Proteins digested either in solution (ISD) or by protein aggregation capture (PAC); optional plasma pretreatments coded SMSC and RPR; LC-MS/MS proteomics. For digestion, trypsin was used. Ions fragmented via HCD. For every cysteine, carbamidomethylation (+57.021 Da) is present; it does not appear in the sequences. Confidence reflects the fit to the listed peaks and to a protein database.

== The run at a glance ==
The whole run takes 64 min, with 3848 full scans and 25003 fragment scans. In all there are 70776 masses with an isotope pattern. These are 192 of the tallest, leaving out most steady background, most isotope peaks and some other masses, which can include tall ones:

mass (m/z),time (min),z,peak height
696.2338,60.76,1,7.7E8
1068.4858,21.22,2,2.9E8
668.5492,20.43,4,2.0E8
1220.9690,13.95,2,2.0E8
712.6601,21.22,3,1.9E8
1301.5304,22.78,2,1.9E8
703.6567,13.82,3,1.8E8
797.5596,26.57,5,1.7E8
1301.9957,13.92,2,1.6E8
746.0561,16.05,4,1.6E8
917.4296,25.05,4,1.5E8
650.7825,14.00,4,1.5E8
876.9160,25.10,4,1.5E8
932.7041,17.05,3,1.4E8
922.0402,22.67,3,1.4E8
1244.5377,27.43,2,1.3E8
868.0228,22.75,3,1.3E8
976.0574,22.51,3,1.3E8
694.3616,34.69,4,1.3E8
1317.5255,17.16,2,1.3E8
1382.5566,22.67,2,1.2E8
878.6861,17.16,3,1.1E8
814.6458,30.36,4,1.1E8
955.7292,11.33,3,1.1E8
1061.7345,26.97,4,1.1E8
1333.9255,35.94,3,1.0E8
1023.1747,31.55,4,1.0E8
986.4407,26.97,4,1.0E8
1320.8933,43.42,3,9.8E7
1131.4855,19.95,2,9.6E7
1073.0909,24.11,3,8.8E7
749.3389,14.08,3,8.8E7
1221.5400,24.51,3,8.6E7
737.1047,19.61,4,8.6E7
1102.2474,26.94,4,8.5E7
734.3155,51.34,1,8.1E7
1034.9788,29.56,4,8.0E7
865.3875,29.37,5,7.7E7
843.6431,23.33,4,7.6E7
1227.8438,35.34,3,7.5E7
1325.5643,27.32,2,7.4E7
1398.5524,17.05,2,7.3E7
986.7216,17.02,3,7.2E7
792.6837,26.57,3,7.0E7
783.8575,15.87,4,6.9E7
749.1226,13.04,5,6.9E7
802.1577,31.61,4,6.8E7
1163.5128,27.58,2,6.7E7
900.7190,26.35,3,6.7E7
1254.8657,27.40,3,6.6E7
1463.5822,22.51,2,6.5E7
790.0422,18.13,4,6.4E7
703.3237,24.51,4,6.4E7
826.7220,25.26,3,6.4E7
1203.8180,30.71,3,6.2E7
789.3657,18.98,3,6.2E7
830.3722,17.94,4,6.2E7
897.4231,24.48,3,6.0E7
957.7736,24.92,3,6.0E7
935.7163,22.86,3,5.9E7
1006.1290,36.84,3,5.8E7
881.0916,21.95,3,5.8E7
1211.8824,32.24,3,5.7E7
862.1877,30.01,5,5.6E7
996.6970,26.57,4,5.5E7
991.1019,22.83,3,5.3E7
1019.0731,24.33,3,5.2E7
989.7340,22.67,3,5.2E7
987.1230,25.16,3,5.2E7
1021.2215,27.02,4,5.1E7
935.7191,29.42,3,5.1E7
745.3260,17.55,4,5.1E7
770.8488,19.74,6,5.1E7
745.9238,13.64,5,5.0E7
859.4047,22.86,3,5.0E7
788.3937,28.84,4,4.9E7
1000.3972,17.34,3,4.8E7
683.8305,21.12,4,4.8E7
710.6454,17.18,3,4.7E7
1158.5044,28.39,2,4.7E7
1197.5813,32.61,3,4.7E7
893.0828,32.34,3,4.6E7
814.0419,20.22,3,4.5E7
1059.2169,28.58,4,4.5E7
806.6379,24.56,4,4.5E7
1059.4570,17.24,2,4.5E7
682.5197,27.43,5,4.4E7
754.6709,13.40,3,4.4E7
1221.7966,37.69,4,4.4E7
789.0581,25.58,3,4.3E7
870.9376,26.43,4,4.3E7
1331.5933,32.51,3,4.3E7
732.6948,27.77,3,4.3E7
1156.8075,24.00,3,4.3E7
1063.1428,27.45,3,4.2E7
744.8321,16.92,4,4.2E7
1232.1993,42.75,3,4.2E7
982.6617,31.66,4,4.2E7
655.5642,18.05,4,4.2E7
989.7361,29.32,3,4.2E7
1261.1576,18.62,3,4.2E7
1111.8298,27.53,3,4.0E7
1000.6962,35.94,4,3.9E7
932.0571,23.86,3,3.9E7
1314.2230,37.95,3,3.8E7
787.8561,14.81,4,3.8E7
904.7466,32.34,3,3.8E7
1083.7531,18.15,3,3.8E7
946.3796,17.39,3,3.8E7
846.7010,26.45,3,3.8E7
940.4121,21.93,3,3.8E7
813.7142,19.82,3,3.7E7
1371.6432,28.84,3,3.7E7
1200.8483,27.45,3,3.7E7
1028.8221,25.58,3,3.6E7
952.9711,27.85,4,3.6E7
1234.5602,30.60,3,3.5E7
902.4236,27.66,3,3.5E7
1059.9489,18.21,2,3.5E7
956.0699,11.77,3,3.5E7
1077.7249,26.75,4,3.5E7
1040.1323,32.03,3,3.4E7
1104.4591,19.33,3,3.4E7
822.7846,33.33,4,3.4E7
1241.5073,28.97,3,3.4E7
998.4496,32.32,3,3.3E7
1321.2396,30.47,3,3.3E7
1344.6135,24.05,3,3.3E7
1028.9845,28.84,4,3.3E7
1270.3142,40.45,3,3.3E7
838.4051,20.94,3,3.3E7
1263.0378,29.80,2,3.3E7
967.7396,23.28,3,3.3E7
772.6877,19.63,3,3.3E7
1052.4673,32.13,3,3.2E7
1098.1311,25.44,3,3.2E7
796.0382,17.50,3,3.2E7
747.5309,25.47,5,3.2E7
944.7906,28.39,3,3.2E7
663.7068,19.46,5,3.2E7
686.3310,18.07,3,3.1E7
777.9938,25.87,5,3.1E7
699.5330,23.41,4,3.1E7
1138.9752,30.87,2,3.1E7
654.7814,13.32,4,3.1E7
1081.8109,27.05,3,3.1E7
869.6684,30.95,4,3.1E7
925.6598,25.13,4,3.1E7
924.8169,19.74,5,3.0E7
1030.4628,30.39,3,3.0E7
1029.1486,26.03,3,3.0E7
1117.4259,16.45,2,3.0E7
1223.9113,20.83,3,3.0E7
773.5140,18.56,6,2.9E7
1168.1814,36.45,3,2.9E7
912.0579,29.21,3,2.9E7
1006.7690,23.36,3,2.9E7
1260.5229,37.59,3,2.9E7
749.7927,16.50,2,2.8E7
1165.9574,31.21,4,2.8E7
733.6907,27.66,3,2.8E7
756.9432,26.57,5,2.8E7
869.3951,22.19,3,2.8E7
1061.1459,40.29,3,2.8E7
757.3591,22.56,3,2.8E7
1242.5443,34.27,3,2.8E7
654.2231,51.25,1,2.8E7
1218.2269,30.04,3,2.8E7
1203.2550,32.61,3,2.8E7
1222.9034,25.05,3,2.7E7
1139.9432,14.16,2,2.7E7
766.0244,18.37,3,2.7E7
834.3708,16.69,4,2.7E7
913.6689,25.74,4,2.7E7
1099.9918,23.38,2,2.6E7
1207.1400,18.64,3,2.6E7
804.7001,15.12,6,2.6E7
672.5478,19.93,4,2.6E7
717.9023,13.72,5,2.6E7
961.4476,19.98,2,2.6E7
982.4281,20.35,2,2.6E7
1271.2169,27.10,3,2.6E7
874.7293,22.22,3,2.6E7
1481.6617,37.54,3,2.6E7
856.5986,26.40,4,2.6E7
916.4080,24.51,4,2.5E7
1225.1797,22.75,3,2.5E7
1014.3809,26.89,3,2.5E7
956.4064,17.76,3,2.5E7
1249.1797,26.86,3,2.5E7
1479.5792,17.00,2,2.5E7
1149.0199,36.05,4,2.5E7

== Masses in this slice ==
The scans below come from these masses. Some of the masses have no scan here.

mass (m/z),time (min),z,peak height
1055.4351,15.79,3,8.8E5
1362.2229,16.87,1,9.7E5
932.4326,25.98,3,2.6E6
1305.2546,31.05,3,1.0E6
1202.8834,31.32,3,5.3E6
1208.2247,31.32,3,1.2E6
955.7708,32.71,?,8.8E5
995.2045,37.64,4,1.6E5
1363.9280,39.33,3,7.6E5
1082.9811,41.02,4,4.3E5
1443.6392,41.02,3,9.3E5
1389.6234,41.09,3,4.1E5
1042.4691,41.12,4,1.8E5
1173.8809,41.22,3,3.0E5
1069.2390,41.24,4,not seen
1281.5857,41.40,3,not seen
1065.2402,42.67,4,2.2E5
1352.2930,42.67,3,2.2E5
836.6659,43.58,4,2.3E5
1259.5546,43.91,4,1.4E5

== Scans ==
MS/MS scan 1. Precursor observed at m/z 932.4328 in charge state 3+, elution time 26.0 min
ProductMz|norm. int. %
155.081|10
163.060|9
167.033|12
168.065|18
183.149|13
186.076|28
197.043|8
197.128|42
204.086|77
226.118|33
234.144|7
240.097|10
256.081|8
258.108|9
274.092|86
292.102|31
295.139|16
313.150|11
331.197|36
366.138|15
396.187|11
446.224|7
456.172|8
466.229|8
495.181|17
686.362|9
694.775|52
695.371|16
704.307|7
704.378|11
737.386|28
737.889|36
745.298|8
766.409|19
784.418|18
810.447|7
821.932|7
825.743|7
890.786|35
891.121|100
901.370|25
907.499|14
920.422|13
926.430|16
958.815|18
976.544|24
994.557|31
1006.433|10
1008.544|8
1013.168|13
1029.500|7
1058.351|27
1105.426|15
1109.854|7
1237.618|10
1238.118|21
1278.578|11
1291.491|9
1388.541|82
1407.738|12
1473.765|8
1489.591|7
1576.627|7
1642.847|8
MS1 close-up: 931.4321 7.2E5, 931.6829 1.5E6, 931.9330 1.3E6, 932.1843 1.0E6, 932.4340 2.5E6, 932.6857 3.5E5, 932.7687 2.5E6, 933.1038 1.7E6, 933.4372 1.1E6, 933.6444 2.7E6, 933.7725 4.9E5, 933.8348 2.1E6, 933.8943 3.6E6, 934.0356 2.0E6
Assignments: 1388.541: y13; 694.775: y13^2; 331.197: y3; 994.557: b9; 901.370: y17^2; 976.544: b9-H2O; 766.409: b7-H2O; 784.418: b7; 695.371: b13-H2O^2; 926.430: precursor-H2O^3; 295.139: internal-PQS-H2O; 1105.426: y10; 1407.738: b13; 313.150: internal-PQS; 704.378: b13^2; 1006.433: y19^2; 240.097: b2-H2O; 258.108: b2; 1291.491: y12; 456.172: internal-PGEGD; 745.298: y14^2; 1576.627: y15; 1489.591: y14; 446.224: y4; 704.307: y6; 234.144: y2
ID: EQSTKPIPLPQSTPGEGDNDEEDPSK
Confidence in the match: probable, 90%

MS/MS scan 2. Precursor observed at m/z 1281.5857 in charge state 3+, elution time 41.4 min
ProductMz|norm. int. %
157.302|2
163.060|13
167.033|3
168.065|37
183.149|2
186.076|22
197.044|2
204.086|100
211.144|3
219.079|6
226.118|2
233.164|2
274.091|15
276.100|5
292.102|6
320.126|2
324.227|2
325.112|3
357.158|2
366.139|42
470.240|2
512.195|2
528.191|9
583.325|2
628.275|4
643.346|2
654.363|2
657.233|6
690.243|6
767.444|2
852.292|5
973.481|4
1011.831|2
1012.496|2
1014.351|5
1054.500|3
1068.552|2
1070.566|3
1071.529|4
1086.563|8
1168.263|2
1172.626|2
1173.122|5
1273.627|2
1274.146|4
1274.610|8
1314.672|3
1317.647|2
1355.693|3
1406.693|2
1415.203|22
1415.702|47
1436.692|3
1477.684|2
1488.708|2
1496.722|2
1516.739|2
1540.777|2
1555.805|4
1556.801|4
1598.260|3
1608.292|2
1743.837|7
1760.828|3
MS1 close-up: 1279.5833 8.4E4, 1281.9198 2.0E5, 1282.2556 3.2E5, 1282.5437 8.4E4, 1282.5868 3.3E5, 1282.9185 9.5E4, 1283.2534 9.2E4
Assignments: 204.086: ox HexNAc; 1415.702: Y1^2 13C; 366.139: ox HexHexNAc; 168.065: ox HexNAc-2H2O; 186.076: ox HexNAc-H2O; 1415.203: Y1^2; 528.191: ox Hex2HexNAc; 1086.563: b10; 219.079: b2; 1556.801: b15 13C; 1071.529: y10; 973.481: b9; 1555.805: b15; 1314.672: b12; 211.144: internal-PL; 1054.500: y10-NH3; 357.158: internal-PMQ; 1540.777: y15; 643.346: b6; 320.126: b3; 470.240: internal-PMGAL; 1516.739: Y2^2; 183.149: internal-PL-CO; 226.118: internal-PQ; 654.363: internal-PLLMQA; 324.227: internal-PLL; 1068.552: b10-H2O; 583.325: internal-PLLMQ
ID: M(ox)ATPLLMQALPMGALPQGPMQNATK with an N-glycan of about 1216 Da, composition not settled
Confidence in the match: probable, 90%

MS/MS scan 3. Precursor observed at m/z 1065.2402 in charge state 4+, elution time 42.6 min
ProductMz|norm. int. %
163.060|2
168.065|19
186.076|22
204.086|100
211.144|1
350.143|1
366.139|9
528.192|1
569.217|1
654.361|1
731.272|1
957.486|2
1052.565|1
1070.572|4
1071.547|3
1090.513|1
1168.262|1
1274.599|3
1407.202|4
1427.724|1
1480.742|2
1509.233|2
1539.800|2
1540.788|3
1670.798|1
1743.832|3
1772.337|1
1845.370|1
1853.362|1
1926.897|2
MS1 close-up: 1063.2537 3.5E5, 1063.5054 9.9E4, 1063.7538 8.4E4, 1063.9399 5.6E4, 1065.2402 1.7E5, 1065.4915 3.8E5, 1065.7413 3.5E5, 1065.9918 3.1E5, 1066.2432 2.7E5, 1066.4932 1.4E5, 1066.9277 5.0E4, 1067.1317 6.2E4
Assignments: -
ID: no peptide assigned

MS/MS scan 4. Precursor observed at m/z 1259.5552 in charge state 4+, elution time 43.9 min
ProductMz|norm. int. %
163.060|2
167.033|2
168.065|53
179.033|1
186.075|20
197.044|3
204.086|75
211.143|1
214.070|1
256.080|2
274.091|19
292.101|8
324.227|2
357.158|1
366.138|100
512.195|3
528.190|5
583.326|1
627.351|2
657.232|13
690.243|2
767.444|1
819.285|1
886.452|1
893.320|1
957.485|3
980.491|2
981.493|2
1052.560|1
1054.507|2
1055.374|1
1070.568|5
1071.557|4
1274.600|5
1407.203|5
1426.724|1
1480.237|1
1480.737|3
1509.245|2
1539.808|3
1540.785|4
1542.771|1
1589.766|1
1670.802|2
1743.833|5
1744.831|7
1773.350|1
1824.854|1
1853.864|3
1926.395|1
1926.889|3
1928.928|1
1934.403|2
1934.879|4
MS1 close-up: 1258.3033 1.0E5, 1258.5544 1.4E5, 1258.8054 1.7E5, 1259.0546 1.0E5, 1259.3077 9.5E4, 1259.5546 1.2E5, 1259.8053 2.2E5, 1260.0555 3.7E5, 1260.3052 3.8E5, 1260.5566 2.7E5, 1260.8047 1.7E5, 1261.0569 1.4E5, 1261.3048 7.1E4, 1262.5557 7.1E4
Assignments: 366.138: ox HexHexNAc; 204.086: ox HexNAc; 168.065: ox HexNAc-2H2O; 186.075: ox HexNAc-H2O; 274.091: ox NeuAc-H2O; 657.232: ox HexHexNAcNeuAc; 292.101: ox NeuAc; 528.190: ox Hex2HexNAc; 1070.568: b10; 1407.203: Y1^2; 1540.785: y15; 512.195: ox HexHexNAcFuc; 957.485: b9; 1539.808: b15; 1480.737: Y1+Fuc^2 13C; 627.351: b6; 1054.507: y10-NH3; 324.227: internal-PLL; 1670.802: Y4^2; 583.326: internal-PLLMQ; 1052.560: b10-H2O; 357.158: internal-PMQ; 1426.724: b14; 211.143: internal-PL; 1589.766: Y3^2; 886.452: b8; 1480.237: Y1+Fuc^2
ID: MATPLLMQALPMGALPQGPMQN(HexNAc5Hex6Fuc1NeuAc1)ATK
Confidence in the match: probable, 90%

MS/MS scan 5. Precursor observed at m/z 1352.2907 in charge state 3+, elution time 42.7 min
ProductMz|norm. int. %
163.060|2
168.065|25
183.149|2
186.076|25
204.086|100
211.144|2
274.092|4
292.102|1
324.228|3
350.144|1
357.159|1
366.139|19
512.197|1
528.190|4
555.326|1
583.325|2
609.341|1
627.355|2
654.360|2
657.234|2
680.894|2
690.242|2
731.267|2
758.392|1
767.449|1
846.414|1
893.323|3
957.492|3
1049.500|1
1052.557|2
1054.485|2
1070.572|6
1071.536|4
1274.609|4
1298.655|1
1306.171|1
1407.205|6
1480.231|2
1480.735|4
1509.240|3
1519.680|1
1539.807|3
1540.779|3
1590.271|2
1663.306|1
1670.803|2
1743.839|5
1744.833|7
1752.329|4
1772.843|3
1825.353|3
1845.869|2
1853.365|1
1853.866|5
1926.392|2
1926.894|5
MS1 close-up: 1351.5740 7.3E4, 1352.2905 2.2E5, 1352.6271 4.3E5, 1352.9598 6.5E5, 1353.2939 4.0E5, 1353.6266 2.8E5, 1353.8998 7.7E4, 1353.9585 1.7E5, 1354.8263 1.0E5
Assignments: 204.086: ox HexNAc; 186.076: ox HexNAc-H2O; 168.065: ox HexNAc-2H2O; 366.139: ox HexHexNAc; 1407.205: Y1^2; 1070.572: b10; 528.190: ox Hex2HexNAc; 1071.536: y10; 1480.735: Y1+Fuc^2 13C; 1540.779: y15; 957.492: b9; 324.228: internal-PLL; 1539.807: b15; 211.144: internal-PL; 1670.803: Y4^2; 183.149: internal-PL-CO; 627.355: b6; 583.325: internal-PLLMQ; 1052.557: b10-H2O; 1054.485: y10-NH3; 1480.231: Y1+Fuc^2; 654.360: internal-PLLMQA; 609.341: b6-H2O; 846.414: y8; 357.159: internal-PMQ; 758.392: b7; 512.197: ox HexHexNAcFuc; 1298.655: b12
ID: MATPLLMQALPMGALPQGPMQNATK plus an N-glycan near 1445 Da; its composition is open
Confidence in the match: probable, 90%

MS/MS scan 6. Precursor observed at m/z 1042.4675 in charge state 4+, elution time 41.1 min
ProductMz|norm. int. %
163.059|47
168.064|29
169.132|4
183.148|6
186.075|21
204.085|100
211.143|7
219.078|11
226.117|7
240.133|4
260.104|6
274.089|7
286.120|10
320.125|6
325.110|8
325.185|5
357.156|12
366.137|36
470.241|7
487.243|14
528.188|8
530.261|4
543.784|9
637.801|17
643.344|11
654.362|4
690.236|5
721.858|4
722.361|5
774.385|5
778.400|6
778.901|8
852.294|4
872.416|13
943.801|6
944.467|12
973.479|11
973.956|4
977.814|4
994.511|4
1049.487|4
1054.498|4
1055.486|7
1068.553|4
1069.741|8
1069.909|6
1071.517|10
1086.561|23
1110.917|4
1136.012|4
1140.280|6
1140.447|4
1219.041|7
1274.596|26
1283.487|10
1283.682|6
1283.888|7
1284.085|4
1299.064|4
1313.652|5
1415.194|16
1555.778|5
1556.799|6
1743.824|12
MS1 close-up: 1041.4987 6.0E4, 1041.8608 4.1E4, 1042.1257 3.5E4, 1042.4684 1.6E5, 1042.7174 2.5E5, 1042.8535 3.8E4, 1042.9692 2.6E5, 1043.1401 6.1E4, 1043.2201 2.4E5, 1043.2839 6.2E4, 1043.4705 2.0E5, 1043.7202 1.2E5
Assignments: 204.085: ox HexNAc; 366.137: ox HexHexNAc; 168.064: ox HexNAc-2H2O; 1086.561: b10; 186.075: ox HexNAc-H2O; 1415.194: Y1^2; 357.156: internal-PMQ; 219.078: b2; 973.479: b9; 643.344: b6; 286.120: internal-PMG; 1071.517: y10; 528.188: ox Hex2HexNAc; 211.143: internal-PL; 226.117: internal-PQ; 470.241: internal-PMGAL; 260.104: internal-MQ; 943.801: Y1^3; 320.125: b3; 183.148: internal-PL-CO; 774.385: b7; 1313.652: Y0^2; 654.362: internal-PLLMQA; 530.261: b5; 1054.498: y10-NH3; 1068.553: b10-H2O
ID: M(ox)ATPLLMQALPMGALPQGPMQNATK plus an N-glycan near 1541 Da; its composition is open
Confidence in the match: probable, 90%

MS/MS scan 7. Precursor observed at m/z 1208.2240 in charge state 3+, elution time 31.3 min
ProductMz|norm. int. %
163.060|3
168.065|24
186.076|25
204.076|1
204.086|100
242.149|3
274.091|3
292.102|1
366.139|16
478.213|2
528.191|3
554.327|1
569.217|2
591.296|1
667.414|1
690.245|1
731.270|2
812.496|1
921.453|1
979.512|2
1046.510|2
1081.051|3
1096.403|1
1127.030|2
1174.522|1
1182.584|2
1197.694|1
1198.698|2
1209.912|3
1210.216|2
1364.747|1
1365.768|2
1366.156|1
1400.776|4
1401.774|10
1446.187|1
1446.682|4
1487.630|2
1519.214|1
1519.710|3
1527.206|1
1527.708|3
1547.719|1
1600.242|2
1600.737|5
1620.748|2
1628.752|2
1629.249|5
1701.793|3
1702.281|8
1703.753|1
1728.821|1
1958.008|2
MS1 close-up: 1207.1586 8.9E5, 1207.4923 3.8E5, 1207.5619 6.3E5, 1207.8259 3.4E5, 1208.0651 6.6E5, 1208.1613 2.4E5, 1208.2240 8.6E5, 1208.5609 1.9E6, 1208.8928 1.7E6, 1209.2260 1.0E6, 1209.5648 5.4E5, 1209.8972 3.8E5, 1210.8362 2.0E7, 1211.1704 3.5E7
Assignments: 204.086: ox HexNAc; 186.076: ox HexNAc-H2O; 168.065: ox HexNAc-2H2O; 366.139: ox HexHexNAc; 1081.051: Y1^2; 528.191: ox Hex2HexNAc; 242.149: b2; 478.213: y4; 1958.008: Y0; 979.512: Y0^2; 1182.584: Y2^2; 591.296: y5; 921.453: y9; 667.414: b6; 554.327: b5
ID: LQLQALQQNGSSVLSEDK with an N-glycan of about 1664 Da, composition not settled, taking the precursor as the M+1 isotope peak
Confidence in the match: probable, 90%

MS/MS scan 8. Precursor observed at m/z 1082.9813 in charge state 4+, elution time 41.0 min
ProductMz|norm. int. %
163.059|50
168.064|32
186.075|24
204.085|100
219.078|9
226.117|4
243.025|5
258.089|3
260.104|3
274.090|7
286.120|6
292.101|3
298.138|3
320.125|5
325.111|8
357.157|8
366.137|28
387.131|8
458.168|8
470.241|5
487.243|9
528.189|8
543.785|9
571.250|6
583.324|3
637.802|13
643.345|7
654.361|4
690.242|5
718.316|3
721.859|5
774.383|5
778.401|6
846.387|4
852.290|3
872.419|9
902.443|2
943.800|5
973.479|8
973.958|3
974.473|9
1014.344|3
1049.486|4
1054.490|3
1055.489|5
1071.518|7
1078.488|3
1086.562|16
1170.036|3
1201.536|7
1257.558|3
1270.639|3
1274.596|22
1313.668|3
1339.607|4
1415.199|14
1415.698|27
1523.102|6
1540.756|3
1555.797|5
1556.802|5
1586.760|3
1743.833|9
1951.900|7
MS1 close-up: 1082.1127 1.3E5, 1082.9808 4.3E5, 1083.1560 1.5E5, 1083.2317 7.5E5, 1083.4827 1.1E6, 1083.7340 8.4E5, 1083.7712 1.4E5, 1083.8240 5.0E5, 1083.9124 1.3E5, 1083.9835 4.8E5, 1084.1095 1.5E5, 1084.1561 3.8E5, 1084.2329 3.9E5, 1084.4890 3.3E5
Assignments: 204.085: ox HexNAc; 168.064: ox HexNAc-2H2O; 366.137: ox HexHexNAc; 1415.698: Y1^2 13C; 186.075: ox HexNAc-H2O; 1086.562: b10; 1415.199: Y1^2; 219.078: b2; 974.473: y9; 528.189: ox Hex2HexNAc; 973.479: b9; 357.157: internal-PMQ; 643.345: b6; 1071.518: y10; 286.120: internal-PMG; 470.241: internal-PMGAL; 1556.802: b15 13C; 943.800: Y1^3; 774.383: b7; 1555.797: b15; 320.125: b3; 226.117: internal-PQ; 654.361: internal-PLLMQA; 260.104: internal-MQ; 1054.490: y10-NH3; 1313.668: Y0^2; 1540.756: y15; 583.324: internal-PLLMQ; 902.443: b8
ID: M(ox)ATPLLMQALPMGALPQGPMQNATK plus an N-glycan near 1703 Da; its composition is open
Confidence in the match: probable, 90%

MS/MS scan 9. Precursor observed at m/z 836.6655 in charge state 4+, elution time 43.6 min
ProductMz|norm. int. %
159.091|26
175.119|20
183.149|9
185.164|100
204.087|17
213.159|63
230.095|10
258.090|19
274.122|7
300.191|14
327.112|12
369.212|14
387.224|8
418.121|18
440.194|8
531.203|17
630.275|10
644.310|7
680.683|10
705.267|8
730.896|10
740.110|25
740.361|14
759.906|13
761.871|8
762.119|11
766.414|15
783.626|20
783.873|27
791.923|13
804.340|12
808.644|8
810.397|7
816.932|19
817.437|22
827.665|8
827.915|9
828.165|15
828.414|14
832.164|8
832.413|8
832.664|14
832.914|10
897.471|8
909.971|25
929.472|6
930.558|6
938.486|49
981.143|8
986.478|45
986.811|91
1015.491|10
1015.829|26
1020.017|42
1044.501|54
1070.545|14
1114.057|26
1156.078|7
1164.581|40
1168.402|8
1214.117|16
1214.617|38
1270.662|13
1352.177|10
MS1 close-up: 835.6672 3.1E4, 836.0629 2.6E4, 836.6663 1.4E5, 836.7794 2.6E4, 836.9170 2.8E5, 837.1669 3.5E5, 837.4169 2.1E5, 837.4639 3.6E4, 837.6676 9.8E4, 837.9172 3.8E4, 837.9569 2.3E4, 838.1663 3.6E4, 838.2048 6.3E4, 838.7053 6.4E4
Assignments: 185.164: a2; 986.811: y25^3 13C; 213.159: b2; 1044.501: y27^3; 938.486: y16^2; 986.478: y25^3; 1020.017: y17^2; 1164.581: y20^2; 1214.617: y21^2 13C; 783.873: y27^4 13C; 1015.829: y26^3 13C; 1114.057: y19^2; 159.091: immonium W; 909.971: y15^2; 817.437: y14^2 13C; 783.626: y27^4; 175.119: y1; 816.932: y14^2; 258.090: internal-PC; 418.121: internal-PCC; 531.203: internal-PCCI; 1214.117: y21^2; 766.414: y13^2; 369.212: b4-H2O; 832.664: precursor-NH3^4 13C; 1070.545: y18^2; 300.191: b3; 1270.662: y22^2; 804.340: b7; 762.119: y26^4 13C; 730.896: y12^2; 1015.491: y26^3; 832.914: precursor-NH3^4 13C2; 230.095: internal-PC-CO; 630.275: internal-PCCIV; 387.224: b4; 832.164: precursor-H2O^4; 832.413: precursor-NH3^4; 761.871: y26^4; 274.122: internal-CI; 1156.078: y20-NH3^2; 644.310: b6; 930.558: y8; 929.472: y16-H2O^2
ID: LVSSPCCIVTSTYGWTANMERIMKAQALR
Confidence in the match: confident, 99%

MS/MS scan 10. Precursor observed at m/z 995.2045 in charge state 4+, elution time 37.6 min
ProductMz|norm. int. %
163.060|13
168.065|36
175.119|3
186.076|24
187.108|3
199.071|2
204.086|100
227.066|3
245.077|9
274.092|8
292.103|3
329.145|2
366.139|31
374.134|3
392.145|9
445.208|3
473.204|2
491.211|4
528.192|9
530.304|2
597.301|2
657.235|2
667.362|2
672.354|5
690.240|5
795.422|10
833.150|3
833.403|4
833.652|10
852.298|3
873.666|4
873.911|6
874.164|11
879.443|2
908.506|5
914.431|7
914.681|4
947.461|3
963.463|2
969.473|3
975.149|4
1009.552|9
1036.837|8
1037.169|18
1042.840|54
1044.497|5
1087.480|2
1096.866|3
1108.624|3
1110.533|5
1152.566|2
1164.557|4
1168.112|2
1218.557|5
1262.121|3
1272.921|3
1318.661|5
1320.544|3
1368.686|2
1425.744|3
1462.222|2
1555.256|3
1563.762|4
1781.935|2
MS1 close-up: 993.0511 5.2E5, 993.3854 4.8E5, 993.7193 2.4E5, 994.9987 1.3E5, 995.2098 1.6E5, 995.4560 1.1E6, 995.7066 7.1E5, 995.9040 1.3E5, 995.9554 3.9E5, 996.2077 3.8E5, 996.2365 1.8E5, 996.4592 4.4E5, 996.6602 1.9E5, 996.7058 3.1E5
Assignments: 204.086: ox HexNAc; 1042.840: Y1^3; 168.065: ox HexNAc-2H2O; 366.139: ox HexHexNAc; 186.076: ox HexNAc-H2O; 874.164: Y3^4 13C2; 795.422: y7; 833.652: Y2^4 13C2; 1009.552: y9; 245.077: b2; 392.145: b3; 528.192: ox Hex2HexNAc; 873.911: Y3^4 13C; 1110.533: Y2^3; 1218.557: Y4^3; 908.506: y8; 833.403: Y2^4 13C; 975.149: Y0^3; 491.211: b4; 1563.762: Y1^2; 1164.557: Y3^3; 873.666: Y3^4; 374.134: b3-H2O; 227.066: b2-H2O; 1108.624: y10; 833.150: Y2^4; 175.119: y1; 473.204: b4-H2O; 667.362: y5; 1462.222: Y0^2; 530.304: y4
ID: EDFVLTAAHCWGSNINVTLGAHNIQR, glycosylated (about 1054 Da of glycan, composition uncertain)
Confidence in the match: probable, 90%

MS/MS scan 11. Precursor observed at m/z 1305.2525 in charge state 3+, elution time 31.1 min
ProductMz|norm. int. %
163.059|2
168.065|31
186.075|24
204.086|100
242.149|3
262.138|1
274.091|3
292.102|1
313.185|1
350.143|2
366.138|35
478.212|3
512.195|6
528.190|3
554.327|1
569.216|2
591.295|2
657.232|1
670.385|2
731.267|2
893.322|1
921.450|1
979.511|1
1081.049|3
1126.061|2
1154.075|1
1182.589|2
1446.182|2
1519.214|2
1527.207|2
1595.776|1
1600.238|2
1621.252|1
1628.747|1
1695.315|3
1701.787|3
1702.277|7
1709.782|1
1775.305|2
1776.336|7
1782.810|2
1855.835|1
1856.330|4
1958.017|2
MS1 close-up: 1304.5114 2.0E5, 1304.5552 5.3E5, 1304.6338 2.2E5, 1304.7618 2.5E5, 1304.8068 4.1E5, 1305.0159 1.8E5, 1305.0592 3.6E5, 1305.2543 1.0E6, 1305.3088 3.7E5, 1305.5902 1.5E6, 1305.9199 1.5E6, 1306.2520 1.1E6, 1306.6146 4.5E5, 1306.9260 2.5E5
Assignments: 204.086: ox HexNAc; 366.138: ox HexHexNAc; 168.065: ox HexNAc-2H2O; 186.075: ox HexNAc-H2O; 512.195: ox HexHexNAcFuc; 1081.049: Y1^2; 242.149: b2; 528.190: ox Hex2HexNAc; 478.212: y4; 1958.017: Y0; 591.295: y5; 1182.589: Y2^2; 921.450: y9; 554.327: b5; 979.511: Y0^2; 313.185: internal-LQA; 262.138: y2; 1154.075: Y1+Fuc^2
ID: LQLQALQQNGSSVLSEDK, glycosylated (about 1956 Da of glycan, composition uncertain)
Confidence in the match: probable, 90%

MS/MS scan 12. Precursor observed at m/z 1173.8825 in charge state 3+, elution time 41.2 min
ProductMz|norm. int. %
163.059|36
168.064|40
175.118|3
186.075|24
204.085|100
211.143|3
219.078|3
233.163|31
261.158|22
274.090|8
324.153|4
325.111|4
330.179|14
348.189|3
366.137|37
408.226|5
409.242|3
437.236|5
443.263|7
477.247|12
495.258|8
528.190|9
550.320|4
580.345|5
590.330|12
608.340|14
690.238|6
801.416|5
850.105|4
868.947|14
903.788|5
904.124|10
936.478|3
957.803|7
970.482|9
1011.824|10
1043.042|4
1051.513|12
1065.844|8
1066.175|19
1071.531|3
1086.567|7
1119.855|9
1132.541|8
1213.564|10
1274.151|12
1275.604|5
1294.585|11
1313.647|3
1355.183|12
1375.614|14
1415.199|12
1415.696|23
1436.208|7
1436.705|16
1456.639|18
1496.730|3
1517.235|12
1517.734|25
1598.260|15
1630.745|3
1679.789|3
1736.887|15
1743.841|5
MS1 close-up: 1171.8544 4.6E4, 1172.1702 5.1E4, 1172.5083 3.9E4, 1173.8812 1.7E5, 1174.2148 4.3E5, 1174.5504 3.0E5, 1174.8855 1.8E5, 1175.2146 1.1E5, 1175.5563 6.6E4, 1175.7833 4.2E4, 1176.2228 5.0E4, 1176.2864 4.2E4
Assignments: -
ID: no reliable match

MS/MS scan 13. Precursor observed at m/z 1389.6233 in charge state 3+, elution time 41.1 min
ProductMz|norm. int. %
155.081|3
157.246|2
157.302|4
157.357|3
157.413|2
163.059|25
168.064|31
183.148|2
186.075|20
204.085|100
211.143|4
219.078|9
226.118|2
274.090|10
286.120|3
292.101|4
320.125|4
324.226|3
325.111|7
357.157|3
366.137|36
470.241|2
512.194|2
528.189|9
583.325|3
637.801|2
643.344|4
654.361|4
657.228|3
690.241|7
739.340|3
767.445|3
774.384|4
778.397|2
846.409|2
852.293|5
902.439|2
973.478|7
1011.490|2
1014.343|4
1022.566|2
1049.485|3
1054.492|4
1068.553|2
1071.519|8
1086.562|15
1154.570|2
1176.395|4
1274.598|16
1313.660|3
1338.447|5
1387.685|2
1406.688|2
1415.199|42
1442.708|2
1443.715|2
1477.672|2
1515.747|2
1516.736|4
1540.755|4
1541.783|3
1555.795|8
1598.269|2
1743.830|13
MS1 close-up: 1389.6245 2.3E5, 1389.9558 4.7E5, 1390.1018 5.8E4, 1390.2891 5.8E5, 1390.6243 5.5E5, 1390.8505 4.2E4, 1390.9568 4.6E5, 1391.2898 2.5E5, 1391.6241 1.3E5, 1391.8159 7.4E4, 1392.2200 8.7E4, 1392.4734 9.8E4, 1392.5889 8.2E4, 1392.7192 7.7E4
Assignments: 204.085: ox HexNAc; 1415.199: Y1^2; 366.137: ox HexHexNAc; 168.064: ox HexNAc-2H2O; 186.075: ox HexNAc-H2O; 1086.562: b10; 528.189: ox Hex2HexNAc; 219.078: b2; 1071.519: y10; 1555.795: b15; 973.478: b9; 1540.755: y15; 643.344: b6; 1516.736: Y2^2; 1054.492: y10-NH3; 320.125: b3; 211.143: internal-PL; 654.361: internal-PLLMQA; 774.384: b7; 357.157: internal-PMQ; 324.226: internal-PLL; 1313.660: Y0^2; 583.325: internal-PLLMQ; 155.081: b2-CH4SO; 286.120: internal-PMG; 902.439: b8; 1068.553: b10-H2O; 470.241: internal-PMGAL; 846.409: y8; 1443.715: b14 13C; 1022.566: b10-CH4SO; 226.118: internal-PQ; 1442.708: b14; 183.148: internal-PL-CO; 1011.490: Y2^3
ID: M(ox)ATPLLMQALPMGALPQGPMQNATK with an N-glycan of about 1541 Da, composition not settled
Confidence in the match: probable, 90%

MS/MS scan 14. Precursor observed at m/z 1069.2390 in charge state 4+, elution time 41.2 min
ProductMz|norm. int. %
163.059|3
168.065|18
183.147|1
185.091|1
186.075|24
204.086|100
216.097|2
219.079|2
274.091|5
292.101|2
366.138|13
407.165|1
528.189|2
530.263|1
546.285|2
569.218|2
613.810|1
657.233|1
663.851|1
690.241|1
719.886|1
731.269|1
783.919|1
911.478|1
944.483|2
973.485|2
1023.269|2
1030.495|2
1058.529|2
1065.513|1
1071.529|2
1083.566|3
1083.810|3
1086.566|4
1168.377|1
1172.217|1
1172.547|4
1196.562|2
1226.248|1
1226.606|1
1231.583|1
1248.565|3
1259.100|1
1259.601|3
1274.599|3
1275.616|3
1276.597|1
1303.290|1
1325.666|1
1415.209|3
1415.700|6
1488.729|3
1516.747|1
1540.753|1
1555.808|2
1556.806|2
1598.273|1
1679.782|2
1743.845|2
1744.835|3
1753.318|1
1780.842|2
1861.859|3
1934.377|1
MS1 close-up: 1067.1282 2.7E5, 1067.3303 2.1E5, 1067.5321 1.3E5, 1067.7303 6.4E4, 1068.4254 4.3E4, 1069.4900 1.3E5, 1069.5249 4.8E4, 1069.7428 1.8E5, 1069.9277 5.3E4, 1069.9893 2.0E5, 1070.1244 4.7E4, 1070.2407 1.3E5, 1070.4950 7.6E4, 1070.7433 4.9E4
Assignments: 204.086: ox HexNAc; 186.075: ox HexNAc-H2O; 168.065: ox HexNAc-2H2O; 366.138: ox HexHexNAc; 1415.700: Y1^2 13C; 1086.566: b10; 1415.209: Y1^2; 1556.806: b15 13C; 973.485: b9; 1555.808: b15; 528.189: ox Hex2HexNAc; 219.079: b2; 1071.529: y10; 1540.753: y15; 1065.513: Y3^3; 530.263: b5; 1516.747: Y2^2
ID: M(ox)ATPLLMQALPMGALPQGPMQNATK with an N-glycan of about 1648 Da, composition not settled
Confidence in the match: probable, 90%

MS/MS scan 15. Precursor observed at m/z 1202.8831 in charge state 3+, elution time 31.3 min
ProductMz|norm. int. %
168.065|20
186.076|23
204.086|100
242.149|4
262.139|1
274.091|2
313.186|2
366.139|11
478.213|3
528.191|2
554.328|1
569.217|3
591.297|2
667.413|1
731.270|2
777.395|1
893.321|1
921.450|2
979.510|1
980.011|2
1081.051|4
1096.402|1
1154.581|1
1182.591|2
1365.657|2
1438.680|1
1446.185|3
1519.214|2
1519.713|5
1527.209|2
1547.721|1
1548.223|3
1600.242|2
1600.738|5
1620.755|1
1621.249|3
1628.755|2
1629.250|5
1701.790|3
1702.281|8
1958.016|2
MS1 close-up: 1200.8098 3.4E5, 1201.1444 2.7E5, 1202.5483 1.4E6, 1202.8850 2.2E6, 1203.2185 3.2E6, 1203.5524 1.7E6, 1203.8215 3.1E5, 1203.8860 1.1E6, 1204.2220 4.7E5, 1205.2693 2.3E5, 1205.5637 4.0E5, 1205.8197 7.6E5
Assignments: 204.086: ox HexNAc; 186.076: ox HexNAc-H2O; 168.065: ox HexNAc-2H2O; 366.139: ox HexHexNAc; 1081.051: Y1^2; 242.149: b2; 478.213: y4; 1182.591: Y2^2; 1958.016: Y0; 980.011: Y0^2 13C; 591.297: y5; 528.191: ox Hex2HexNAc; 921.450: y9; 313.186: internal-LQA; 554.328: b5; 262.139: y2; 667.413: b6; 979.510: Y0^2; 777.395: y7
ID: LQLQALQQNGSSVLSEDK with an N-glycan of about 1648 Da, composition not settled, taking the precursor as the M+1 isotope peak
Confidence in the match: probable, 90%

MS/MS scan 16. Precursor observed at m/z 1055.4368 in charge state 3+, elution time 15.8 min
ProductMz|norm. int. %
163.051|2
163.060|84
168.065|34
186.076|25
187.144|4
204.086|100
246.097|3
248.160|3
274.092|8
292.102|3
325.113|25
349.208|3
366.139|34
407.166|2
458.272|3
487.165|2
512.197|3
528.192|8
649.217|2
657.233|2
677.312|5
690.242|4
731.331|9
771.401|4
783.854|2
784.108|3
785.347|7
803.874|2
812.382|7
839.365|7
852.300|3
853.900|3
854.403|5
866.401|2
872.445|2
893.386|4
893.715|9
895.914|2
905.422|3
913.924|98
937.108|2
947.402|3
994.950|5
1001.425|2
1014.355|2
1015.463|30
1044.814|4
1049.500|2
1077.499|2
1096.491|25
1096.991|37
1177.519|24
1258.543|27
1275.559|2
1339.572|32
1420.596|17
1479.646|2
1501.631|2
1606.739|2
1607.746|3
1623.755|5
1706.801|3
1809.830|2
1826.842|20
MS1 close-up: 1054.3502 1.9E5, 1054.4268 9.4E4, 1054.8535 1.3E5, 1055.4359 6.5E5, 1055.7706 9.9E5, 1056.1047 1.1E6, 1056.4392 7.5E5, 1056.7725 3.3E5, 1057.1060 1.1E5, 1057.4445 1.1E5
Assignments: 204.086: ox HexNAc; 913.924: Y1^2; 1096.991: Y3^2 13C; 168.065: ox HexNAc-2H2O; 366.139: ox HexHexNAc; 1258.543: b11-NH3; 186.076: ox HexNAc-H2O; 1096.491: Y3^2; 1177.519: Y4^2; 1826.842: Y1; 731.331: Y3^3; 528.192: ox Hex2HexNAc; 839.365: Y5^3; 812.382: Y0^2; 785.347: Y4^3; 1623.755: Y0; 677.312: Y2^3; 771.401: b7; 187.144: a2; 458.272: b4; 349.208: y3; 248.160: y2; 872.445: b8; 1275.559: b11
ID: TLSRPSETCNETTK carrying about 1541 Da of N-glycan of unsettled composition
Confidence in the match: probable, 90%

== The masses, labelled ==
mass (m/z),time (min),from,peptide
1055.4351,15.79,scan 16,TLSRPSETCNETTK plus an N-glycan near 1541 Da; its composition is open
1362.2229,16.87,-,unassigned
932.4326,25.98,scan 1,EQSTKPIPLPQSTPGEGDNDEEDPSK
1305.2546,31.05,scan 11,"LQLQALQQNGSSVLSEDK with an N-glycan of about 1956 Da, composition not settled"
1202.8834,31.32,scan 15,"LQLQALQQNGSSVLSEDK with an N-glycan of about 1648 Da, composition not settled, taking the precursor as the M+1 isotope peak"
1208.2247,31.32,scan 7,"LQLQALQQNGSSVLSEDK plus an N-glycan near 1664 Da; its composition is open, taking the precursor as the M+1 isotope peak"
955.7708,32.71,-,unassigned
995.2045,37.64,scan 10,"EDFVLTAAHCWGSNINVTLGAHNIQR, glycosylated (about 1054 Da of glycan, composition uncertain)"
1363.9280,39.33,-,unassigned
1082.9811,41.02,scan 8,M(ox)ATPLLMQALPMGALPQGPMQNATK carrying about 1703 Da of N-glycan of unsettled composition
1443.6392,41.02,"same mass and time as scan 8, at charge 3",M(ox)ATPLLMQALPMGALPQGPMQNATK carrying about 1703 Da of N-glycan of unsettled composition
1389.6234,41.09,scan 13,"M(ox)ATPLLMQALPMGALPQGPMQNATK with an N-glycan of about 1541 Da, composition not settled"
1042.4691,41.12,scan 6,M(ox)ATPLLMQALPMGALPQGPMQNATK carrying about 1541 Da of N-glycan of unsettled composition
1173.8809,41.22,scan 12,unassigned
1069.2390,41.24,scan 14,"M(ox)ATPLLMQALPMGALPQGPMQNATK with an N-glycan of about 1648 Da, composition not settled"
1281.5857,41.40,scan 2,M(ox)ATPLLMQALPMGALPQGPMQNATK carrying about 1216 Da of N-glycan of unsettled composition
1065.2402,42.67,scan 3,unassigned
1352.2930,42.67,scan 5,"MATPLLMQALPMGALPQGPMQNATK, glycosylated (about 1445 Da of glycan, composition uncertain)"
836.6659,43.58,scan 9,LVSSPCCIVTSTYGWTANMERIMKAQALR
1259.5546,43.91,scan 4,MATPLLMQALPMGALPQGPMQN(HexNAc5Hex6Fuc1NeuAc1)ATK